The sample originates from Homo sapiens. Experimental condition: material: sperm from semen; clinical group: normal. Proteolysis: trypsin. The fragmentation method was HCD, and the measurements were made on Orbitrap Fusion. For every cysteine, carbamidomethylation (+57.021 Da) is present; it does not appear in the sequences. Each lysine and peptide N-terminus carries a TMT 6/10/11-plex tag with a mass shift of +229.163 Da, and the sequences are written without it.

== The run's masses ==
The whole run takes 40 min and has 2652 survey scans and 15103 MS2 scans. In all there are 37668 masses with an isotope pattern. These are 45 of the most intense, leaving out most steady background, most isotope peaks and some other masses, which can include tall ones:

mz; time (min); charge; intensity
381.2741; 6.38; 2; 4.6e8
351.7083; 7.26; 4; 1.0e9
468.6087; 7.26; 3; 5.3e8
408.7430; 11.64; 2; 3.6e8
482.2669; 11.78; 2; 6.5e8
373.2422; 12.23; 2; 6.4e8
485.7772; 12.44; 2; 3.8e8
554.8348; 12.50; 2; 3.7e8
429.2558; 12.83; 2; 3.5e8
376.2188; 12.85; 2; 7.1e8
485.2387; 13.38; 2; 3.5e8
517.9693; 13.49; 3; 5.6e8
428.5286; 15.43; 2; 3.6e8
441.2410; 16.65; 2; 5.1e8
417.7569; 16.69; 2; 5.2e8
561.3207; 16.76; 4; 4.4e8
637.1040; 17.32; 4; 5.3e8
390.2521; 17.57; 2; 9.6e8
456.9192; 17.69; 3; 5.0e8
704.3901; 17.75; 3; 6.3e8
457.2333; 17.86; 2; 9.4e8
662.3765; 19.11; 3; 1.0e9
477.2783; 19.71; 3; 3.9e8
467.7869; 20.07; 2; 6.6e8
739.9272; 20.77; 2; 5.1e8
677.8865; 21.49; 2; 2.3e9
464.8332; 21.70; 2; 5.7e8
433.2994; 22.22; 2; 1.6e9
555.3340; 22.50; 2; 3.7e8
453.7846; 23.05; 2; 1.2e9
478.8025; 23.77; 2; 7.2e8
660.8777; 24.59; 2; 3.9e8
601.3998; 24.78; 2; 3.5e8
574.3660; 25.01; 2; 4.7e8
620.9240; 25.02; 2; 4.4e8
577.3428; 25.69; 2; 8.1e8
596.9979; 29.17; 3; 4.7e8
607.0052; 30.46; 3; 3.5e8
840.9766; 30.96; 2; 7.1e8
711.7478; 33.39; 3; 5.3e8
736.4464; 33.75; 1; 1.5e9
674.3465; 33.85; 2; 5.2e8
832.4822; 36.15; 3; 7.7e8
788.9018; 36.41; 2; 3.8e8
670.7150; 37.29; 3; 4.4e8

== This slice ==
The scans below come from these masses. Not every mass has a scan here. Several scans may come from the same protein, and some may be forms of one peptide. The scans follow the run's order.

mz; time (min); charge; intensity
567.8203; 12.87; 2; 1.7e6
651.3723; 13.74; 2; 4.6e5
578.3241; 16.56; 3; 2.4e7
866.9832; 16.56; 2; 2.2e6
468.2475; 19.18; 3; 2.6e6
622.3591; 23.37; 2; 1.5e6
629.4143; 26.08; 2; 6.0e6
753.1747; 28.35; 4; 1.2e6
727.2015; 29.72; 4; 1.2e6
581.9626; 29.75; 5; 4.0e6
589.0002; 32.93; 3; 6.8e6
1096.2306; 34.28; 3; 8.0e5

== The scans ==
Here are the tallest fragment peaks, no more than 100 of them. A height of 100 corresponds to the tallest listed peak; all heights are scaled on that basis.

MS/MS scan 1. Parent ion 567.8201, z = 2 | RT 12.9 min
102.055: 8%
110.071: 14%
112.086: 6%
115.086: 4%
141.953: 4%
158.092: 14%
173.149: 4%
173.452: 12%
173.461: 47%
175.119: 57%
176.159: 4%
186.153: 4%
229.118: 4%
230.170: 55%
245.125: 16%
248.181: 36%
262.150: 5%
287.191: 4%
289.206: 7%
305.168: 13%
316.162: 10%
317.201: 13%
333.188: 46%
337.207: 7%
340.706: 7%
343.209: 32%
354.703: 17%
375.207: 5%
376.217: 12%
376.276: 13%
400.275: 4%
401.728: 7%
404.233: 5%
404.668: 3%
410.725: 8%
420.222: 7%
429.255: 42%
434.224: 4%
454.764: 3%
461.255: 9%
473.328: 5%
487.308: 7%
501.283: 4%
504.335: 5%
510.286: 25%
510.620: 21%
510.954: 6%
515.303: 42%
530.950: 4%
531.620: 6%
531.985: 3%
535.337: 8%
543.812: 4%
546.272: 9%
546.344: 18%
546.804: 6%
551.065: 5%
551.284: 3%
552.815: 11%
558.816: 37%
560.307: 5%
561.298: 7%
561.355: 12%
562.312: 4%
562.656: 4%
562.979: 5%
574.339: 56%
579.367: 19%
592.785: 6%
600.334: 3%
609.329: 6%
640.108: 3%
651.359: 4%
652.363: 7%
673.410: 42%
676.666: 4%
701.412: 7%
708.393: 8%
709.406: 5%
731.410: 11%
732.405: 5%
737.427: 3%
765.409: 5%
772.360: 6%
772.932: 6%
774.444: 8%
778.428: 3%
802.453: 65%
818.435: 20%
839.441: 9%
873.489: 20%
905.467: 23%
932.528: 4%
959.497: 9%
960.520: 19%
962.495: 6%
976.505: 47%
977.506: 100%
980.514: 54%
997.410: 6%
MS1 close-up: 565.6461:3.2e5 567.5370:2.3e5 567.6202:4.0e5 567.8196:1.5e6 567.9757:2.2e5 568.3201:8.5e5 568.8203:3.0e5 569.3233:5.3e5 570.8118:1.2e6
Best candidate: SSGIVEASR
ID confidence: 99%
Protein: RING finger protein 141 (RNF141, Q8WVD5)
Ions assigned:
175.12	y1
262.15	y2
333.19	y3
561.30	y5
731.41	y7
818.44	y8
317.20	b1
404.23	b2
461.26	b3
574.34	b4
673.41	b5
802.45	b6
873.49	b7
960.52	b8
158.09	y1-NH3
245.13	y2-NH3
316.16	y3-NH3
289.21	a1
546.34	a4
932.53	a8
558.82	precursor-H2O++
102.06	imm E
112.09	imm R-NH3
230.17	tag ion

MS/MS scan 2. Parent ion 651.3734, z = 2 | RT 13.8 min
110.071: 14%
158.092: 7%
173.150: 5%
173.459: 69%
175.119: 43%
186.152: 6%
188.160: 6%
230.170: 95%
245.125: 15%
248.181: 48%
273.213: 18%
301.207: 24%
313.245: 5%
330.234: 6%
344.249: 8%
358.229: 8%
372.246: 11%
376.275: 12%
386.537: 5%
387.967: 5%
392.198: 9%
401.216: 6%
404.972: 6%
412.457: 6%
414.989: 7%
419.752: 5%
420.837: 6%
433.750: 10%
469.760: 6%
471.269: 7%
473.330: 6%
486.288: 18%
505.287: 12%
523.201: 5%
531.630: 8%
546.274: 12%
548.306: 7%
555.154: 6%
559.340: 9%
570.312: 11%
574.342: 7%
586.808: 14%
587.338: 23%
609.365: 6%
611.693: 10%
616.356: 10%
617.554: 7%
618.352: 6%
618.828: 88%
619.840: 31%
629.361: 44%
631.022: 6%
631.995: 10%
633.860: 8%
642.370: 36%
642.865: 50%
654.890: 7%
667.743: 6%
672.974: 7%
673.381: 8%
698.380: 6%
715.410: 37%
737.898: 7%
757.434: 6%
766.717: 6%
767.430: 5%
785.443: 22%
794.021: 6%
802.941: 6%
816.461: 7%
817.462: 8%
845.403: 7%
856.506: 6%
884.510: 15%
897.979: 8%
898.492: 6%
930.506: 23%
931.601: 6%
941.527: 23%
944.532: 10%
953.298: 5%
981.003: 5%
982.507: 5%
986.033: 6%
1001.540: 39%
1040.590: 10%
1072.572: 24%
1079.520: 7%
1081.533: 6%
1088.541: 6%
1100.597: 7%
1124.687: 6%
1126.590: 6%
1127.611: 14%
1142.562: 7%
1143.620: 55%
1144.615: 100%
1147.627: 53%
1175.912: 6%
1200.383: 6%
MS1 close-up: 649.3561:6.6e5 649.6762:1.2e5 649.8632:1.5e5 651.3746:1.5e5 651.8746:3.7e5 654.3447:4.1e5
Best candidate: AANTPTVGVSR
ID confidence: 99%
Protein: F-BAR domain only protein 2 (FCHO2, Q0JRZ9)
Ions assigned:
175.12	y1
618.35	y6
715.41	y7
816.46	y8
930.51	y9
1001.54	y10
301.21	b1
372.25	b2
486.29	b3
587.34	b4
785.44	b6
884.51	b7
941.53	b8
1040.59	b9
1127.61	b10
158.09	y1-NH3
245.13	y2-NH3
401.22	y4-NH3
698.38	y7-NH3
570.31	b4-NH3
767.43	b6-H2O
273.21	a1
344.25	a2
559.34	a4
856.51	a7
642.37	precursor-H2O++
642.87	precursor-NH3++
230.17	tag ion

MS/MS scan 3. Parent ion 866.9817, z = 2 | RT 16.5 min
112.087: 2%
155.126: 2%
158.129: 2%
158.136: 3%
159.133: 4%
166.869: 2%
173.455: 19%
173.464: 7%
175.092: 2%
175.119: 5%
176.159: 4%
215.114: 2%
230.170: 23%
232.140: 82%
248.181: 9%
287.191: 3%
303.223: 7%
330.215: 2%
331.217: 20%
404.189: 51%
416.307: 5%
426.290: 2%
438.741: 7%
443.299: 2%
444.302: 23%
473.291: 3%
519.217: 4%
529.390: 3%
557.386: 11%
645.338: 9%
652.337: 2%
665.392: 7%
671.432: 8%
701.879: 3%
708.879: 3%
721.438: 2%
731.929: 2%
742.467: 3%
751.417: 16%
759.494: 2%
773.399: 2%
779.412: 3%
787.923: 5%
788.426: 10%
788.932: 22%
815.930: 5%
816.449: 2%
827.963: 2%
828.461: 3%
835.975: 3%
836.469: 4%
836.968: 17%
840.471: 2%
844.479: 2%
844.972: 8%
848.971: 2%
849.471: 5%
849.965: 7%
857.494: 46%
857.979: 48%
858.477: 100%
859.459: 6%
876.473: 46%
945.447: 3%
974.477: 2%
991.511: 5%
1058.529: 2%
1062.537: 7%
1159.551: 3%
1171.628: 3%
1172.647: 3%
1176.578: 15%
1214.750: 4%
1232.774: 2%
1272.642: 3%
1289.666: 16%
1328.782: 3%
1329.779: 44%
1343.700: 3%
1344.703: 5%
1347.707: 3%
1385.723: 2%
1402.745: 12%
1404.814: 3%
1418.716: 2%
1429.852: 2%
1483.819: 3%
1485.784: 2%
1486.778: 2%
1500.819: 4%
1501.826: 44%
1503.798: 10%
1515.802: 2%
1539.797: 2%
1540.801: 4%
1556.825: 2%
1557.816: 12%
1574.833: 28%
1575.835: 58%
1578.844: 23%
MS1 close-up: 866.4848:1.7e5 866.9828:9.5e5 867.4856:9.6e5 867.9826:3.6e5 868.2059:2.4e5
Best candidate: TIINADKDGDGR
ID confidence: 99%
Protein: Calcineurin subunit B type 1 (PPP3R1, P63098)
Ions assigned:
175.12	y1
232.14	y2
404.19	y4
519.22	y5
876.47	y6
438.74	y6++
1062.54	y8
1176.58	y9
1289.67	y10
645.34	y10++
1402.75	y11
701.88	y11++
331.22	b1
444.30	b2
557.39	b3
671.43	b4
742.47	b5
857.49	b6
1214.75	b7
1329.78	b8
665.39	b8++
1501.83	b10
751.42	b10++
215.11	y2-NH3
974.48	y7-NH3
1159.55	y9-NH3
1272.64	y10-NH3
1385.72	y11-NH3
426.29	b2-H2O
840.47	b6-NH3
1483.82	b10-H2O
303.22	a1
416.31	a2
529.39	a3
857.98	precursor-H2O++
858.48	precursor-NH3++
473.29	internal DK
112.09	imm R-NH3
230.17	tag ion

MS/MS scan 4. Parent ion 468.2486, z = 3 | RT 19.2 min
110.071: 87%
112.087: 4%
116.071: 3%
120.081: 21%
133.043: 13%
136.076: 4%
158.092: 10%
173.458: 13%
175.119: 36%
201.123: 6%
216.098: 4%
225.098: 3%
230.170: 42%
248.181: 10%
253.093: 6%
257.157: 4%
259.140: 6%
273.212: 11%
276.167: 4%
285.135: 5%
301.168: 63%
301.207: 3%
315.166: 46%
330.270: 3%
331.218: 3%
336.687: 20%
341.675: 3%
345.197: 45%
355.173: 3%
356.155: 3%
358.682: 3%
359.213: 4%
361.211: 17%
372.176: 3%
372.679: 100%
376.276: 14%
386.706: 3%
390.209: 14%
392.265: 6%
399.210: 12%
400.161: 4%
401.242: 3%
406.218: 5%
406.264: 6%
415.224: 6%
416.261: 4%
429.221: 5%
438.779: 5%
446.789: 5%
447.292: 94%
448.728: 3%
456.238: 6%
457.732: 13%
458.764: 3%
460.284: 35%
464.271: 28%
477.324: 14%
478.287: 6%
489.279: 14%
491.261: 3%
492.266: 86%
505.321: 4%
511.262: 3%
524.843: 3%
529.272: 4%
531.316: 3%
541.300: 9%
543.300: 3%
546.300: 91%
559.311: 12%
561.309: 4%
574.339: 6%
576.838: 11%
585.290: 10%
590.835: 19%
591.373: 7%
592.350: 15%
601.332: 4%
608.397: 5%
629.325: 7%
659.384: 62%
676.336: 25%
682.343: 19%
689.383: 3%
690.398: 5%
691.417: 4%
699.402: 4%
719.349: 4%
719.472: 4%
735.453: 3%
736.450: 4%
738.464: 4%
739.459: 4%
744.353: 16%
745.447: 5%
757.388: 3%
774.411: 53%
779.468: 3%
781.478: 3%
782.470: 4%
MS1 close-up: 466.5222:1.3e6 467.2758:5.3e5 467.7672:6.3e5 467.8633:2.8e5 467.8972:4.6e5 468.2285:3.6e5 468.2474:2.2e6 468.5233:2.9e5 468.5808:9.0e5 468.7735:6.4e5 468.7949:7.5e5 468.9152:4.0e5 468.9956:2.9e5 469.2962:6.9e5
Best candidate: DFHDLGVNTR
ID confidence: 99%
Protein: Piwi-like protein 1 (PIWIL1, Q96J94)
Ions assigned:
175.12	y1
276.17	y2
390.21	y3
489.28	y4
546.30	y5
659.38	y6
774.41	y7
456.24	y8++
345.20	b1
492.27	b2
629.33	b3
315.17	b3++
744.35	b4
372.68	b4++
429.22	b5++
457.73	b6++
158.09	y1-NH3
259.14	y2-NH3
529.27	y5-NH3
757.39	y7-NH3
448.73	b6-H2O++
464.27	a2
601.33	a3
216.10	internal NT
225.10	internal HD-CO
253.09	internal HD
285.14	internal FH
400.16	internal FHD
110.07	imm H
112.09	imm R-NH3
120.08	imm F
230.17	tag ion

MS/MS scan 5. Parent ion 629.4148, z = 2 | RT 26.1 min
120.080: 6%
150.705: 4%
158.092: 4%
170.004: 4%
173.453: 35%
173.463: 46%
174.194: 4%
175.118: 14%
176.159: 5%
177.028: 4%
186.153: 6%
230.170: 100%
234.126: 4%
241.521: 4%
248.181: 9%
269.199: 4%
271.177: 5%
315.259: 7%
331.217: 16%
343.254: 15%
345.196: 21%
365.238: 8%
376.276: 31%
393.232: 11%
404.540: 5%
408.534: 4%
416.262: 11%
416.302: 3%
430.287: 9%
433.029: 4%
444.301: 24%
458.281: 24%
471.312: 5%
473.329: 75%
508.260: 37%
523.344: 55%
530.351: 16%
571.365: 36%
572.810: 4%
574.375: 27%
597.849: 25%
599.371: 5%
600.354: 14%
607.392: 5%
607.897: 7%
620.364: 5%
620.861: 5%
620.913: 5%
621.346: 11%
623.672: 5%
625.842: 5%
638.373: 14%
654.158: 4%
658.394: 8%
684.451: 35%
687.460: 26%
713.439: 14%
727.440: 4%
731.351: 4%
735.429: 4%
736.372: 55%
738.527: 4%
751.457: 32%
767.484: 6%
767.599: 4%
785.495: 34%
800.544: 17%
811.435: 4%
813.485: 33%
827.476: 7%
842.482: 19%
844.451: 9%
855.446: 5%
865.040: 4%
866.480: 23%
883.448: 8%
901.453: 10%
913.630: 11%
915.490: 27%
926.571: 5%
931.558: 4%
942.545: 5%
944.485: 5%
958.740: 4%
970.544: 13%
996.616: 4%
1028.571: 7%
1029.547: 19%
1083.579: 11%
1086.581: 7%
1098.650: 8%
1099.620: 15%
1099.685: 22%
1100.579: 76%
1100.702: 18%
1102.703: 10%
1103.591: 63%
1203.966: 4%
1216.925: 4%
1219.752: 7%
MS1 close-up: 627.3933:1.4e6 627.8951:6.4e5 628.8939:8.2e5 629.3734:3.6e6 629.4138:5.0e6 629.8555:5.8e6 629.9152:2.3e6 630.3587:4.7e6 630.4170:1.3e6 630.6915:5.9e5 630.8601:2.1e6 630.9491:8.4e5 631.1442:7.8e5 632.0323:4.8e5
Best candidate: DLLLTPK
ID confidence: 80%
Competing matches: DLILTPK (20%)
Leucine and isoleucine cannot be told apart here.
Protein: Unconventional myosin-Ie (MYO1E, Q12965) (or a close relative)
Ions assigned, taking the likeliest candidate:
376.28	y1
473.33	y2
574.38	y3
687.46	y4
800.54	y5
913.63	y6
345.20	b1
458.28	b2
571.37	b3
684.45	b4
785.50	b5
767.48	b5-H2O
430.29	a2
230.17	tag ion

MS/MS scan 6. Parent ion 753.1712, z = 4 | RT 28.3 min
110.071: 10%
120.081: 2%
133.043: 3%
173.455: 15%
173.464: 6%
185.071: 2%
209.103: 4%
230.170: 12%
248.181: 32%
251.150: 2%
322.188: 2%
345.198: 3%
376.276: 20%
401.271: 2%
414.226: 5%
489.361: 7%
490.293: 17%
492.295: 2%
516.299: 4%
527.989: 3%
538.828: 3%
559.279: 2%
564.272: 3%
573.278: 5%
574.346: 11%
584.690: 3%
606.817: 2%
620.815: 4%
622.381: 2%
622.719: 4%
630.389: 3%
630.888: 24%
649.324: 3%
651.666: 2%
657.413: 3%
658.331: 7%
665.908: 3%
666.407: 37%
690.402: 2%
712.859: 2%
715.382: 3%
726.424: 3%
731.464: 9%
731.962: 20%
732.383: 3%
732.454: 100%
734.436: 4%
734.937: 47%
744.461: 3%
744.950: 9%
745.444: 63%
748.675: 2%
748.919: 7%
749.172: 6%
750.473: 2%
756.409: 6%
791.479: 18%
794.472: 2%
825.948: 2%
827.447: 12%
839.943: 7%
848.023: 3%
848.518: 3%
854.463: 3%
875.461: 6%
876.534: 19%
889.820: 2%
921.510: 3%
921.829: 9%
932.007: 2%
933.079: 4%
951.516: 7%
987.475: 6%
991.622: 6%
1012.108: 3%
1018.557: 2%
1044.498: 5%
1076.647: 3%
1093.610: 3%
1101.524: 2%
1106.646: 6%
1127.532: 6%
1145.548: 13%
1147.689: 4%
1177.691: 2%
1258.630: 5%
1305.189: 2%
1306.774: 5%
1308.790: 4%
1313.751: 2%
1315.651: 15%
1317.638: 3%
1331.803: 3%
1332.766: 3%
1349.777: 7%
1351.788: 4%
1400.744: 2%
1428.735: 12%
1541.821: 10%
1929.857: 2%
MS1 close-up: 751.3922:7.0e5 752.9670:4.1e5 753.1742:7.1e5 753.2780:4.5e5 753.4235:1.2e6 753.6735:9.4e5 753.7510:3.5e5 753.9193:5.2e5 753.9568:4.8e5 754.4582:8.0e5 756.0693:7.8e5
Best candidate: Q(-17.03)TISNACGTIGLIHAIANNKDK
ID confidence: 45%
Competing matches: QTISN(-17.03)ACGTIGLIHAIANNKDK (25%); another sequence or form (30%)
Same sequence; the site is what is uncertain.
Protein: Ubiquitin carboxyl-terminal hydrolase isozyme L3 (UCHL3, P15374), if the peptide is right
Ions assigned, taking the likeliest candidate:
376.28	y1
1076.65	y5
538.83	y5++
1147.69	y6
574.35	y6++
630.89	y7++
1331.80	y8
666.41	y8++
734.94	y9++
490.29	y9+++
791.48	y10++
527.99	y10+++
848.02	y11++
876.53	y12++
584.69	y12+++
933.08	y13++
622.38	y13+++
1012.11	y15++
756.41	b5
827.45	b6
987.48	b7
1044.50	b8
1145.55	b9
1258.63	b10
1315.65	b11
1428.74	b12
1541.82	b13
839.94	b14++
875.46	b15++
932.01	b16++
726.42	y9-NH3++
1127.53	b9-H2O
1400.74	a12
748.68	precursor-H2O++++
748.92	precursor-NH3++++
209.10	internal HA
251.15	internal IH
322.19	internal IHA
110.07	imm H
133.04	imm C(cam)
230.17	tag ion
622.72	y13+++ M+1
749.17	precursor-NH3++++ M+1
848.52	y11++ M+1

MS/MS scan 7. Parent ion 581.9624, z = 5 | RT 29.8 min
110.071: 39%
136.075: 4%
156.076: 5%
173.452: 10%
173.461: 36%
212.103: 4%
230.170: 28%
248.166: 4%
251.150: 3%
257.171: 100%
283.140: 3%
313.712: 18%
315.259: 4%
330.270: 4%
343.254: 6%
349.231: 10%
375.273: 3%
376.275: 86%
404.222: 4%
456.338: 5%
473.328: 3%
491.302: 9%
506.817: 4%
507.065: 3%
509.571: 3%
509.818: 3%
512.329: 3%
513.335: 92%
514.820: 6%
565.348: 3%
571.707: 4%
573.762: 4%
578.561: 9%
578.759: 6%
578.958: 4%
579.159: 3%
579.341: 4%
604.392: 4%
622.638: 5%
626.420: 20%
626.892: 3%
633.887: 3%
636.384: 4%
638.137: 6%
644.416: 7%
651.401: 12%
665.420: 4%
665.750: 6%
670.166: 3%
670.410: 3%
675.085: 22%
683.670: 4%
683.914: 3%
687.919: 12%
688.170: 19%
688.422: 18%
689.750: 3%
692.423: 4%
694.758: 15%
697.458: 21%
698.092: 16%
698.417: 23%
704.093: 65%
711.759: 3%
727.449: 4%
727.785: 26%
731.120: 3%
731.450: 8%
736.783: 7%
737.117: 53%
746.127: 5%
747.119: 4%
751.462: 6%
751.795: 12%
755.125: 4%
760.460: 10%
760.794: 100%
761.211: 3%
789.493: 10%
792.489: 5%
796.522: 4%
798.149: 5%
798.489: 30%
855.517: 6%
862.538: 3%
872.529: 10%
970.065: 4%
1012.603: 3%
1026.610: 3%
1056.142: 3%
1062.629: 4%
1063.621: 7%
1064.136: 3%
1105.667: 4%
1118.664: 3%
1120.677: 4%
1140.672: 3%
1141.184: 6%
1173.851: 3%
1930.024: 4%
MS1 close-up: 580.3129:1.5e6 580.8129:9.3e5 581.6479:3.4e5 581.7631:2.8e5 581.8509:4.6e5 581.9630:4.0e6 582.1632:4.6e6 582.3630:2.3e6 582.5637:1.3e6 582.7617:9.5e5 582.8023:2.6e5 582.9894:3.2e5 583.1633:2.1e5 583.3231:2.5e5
Best candidate: ILSTIDRELLKPNASVALHK
ID confidence: 99%
Protein: 26S proteasome regulatory subunit 6B (PSMC4, P43686)
Ions assigned:
376.28	y1
513.34	y2
257.17	y2++
626.42	y3
313.71	y3++
697.46	y4
349.23	y4++
796.52	y5
343.25	b1
456.34	b2
644.42	b4
872.53	b6
514.82	b7++
579.34	b8++
692.42	b10++
651.40	b13+++
675.09	b14+++
704.09	b15+++
737.12	b16+++
760.79	b17+++
798.49	b18+++
683.91	b10-NH3++
862.54	b11-NH3++
315.26	a1
578.56	precursor-NH3^5
212.10	internal PN
251.15	internal LH
283.14	internal PNA
110.07	imm H
230.17	tag ion
578.76	precursor-NH3^5 M+1
578.96	precursor-NH3^5 M+2
579.16	precursor-NH3^5 M+3

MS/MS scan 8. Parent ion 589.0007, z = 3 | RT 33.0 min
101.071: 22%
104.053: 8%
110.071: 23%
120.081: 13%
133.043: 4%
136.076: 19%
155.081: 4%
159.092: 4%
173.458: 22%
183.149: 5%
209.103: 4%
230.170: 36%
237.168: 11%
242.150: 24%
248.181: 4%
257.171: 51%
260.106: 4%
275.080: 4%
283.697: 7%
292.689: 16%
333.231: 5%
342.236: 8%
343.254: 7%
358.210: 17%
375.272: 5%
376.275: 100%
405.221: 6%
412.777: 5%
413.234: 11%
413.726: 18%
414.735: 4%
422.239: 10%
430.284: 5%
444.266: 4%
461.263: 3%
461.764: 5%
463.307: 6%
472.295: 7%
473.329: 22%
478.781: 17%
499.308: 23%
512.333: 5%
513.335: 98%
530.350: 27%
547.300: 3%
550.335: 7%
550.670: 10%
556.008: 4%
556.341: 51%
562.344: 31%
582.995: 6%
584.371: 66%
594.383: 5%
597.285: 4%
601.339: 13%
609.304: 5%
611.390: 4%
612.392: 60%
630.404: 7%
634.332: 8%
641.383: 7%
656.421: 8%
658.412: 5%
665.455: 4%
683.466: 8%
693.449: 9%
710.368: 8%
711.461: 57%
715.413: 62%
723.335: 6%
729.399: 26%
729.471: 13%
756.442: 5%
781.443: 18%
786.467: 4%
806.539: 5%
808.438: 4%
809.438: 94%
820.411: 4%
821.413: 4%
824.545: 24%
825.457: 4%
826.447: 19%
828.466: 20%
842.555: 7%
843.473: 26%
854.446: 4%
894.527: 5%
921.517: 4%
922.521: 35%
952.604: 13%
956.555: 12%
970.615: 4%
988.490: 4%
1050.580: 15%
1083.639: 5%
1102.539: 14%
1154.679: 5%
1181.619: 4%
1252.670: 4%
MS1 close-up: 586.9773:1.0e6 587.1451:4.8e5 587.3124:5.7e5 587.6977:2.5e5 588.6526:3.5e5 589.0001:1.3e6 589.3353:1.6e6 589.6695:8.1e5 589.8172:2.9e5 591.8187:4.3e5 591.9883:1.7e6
Best candidate: IEGSVQLSCSVK
ID confidence: 98%
Protein: Zinc finger protein 446 (ZNF446, Q9NWS9)
Ions assigned:
376.28	y1
809.44	y5
405.22	y5++
922.52	y6
461.76	y6++
1050.58	y7
343.25	b1
472.30	b2
715.41	b5
843.47	b6
956.56	b7
825.46	b6-H2O
826.45	b6-NH3
583.00	precursor-H2O+++
101.07	imm Q
133.04	imm C(cam)
230.17	tag ion

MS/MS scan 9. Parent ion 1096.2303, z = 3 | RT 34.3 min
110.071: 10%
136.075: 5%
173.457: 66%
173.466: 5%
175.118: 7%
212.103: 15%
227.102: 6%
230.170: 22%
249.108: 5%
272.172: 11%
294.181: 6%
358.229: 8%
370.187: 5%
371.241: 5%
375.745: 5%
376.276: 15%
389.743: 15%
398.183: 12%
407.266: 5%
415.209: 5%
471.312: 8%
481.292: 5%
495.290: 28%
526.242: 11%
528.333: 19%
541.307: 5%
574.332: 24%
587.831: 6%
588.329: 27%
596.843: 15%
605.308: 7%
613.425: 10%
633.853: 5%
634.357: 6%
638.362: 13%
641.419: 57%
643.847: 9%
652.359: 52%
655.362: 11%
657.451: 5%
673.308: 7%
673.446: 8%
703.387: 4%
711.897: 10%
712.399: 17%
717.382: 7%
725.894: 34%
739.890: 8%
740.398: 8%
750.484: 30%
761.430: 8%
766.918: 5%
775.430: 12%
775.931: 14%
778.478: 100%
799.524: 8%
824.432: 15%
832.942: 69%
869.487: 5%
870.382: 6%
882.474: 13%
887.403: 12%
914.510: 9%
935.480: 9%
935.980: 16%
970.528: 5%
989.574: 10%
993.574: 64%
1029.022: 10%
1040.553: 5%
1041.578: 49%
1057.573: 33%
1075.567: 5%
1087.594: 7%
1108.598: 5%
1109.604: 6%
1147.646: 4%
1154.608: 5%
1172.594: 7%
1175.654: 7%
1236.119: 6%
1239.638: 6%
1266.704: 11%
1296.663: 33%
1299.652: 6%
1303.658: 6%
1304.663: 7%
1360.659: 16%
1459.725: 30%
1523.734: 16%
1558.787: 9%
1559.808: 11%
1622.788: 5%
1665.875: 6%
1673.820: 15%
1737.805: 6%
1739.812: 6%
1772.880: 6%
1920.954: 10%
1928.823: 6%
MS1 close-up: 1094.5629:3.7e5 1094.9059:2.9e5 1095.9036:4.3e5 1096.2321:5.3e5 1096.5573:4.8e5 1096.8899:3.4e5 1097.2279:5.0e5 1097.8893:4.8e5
Best candidate: QLGLHPNWQFVDVYGMDPELLSM(+15.99)VPR
ID confidence: 99%
Protein: Ubiquitin carboxyl-terminal hydrolase isozyme L3 (UCHL3, P15374)
Ions assigned:
175.12	y1
272.17	y2
371.24	y3
605.31	y5
1057.57	y9
1172.59	y10
1360.66	y12
1523.73	y13
1622.79	y14
1737.81	y15
358.23	b1
471.31	b2
528.33	b3
641.42	b4
778.48	b5
389.74	b5++
989.57	b7
495.29	b7++
1175.65	b8
588.33	b8++
652.36	b9++
725.89	b10++
775.43	b11++
832.94	b12++
882.47	b13++
541.31	y5-CH4SO
993.57	y9-CH4SO
1040.55	y9-NH3
1108.60	y10-CH4SO
1239.64	y11-CH4SO
1296.66	y12-CH4SO
1459.73	y13-CH4SO
1558.79	y14-CH4SO
1673.82	y15-CH4SO
1772.88	y16-CH4SO
643.85	b9-NH3++
717.38	b10-NH3++
766.92	b11-NH3++
824.43	b12-NH3++
613.43	a4
750.48	a5
212.10	internal PN
227.10	internal PE
398.18	internal PNW
526.24	internal PNWQ
673.31	internal PNWQF
110.07	imm H
136.08	imm Y
230.17	tag ion
775.93	b11++ M+1
1109.60	y10-CH4SO M+1

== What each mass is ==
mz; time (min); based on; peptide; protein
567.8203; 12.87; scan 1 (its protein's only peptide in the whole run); SSGIVEASR; RNF141 (rests on one peptide)
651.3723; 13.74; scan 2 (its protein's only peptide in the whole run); AANTPTVGVSR; FCHO2 (rests on one peptide)
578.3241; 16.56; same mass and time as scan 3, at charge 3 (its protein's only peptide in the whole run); TIINADKDGDGR; PPP3R1 (rests on one peptide)
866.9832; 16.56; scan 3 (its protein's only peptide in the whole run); TIINADKDGDGR; PPP3R1 (rests on one peptide)
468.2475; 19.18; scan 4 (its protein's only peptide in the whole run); DFHDLGVNTR; PIWIL1 (rests on one peptide)
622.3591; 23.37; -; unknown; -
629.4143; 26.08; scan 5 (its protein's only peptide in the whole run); DLLLTPK (I or L uncertain); MYO1E (or a close relative) (rests on one peptide)
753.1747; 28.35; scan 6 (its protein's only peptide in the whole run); Q(-17.03)TISNACGTIGLIHAIANNKDK (only a guess); UCHL3, if the peptide is right (rests on one peptide)
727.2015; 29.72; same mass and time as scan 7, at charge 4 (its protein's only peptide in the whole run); ILSTIDRELLKPNASVALHK; PSMC4 (rests on one peptide)
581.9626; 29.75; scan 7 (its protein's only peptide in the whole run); ILSTIDRELLKPNASVALHK; PSMC4 (rests on one peptide)
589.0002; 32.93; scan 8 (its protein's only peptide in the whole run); IEGSVQLSCSVK; ZNF446 (rests on one peptide)
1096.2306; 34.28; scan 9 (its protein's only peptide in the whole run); QLGLHPNWQFVDVYGMDPELLSM(+15.99)VPR; UCHL3 (rests on one peptide)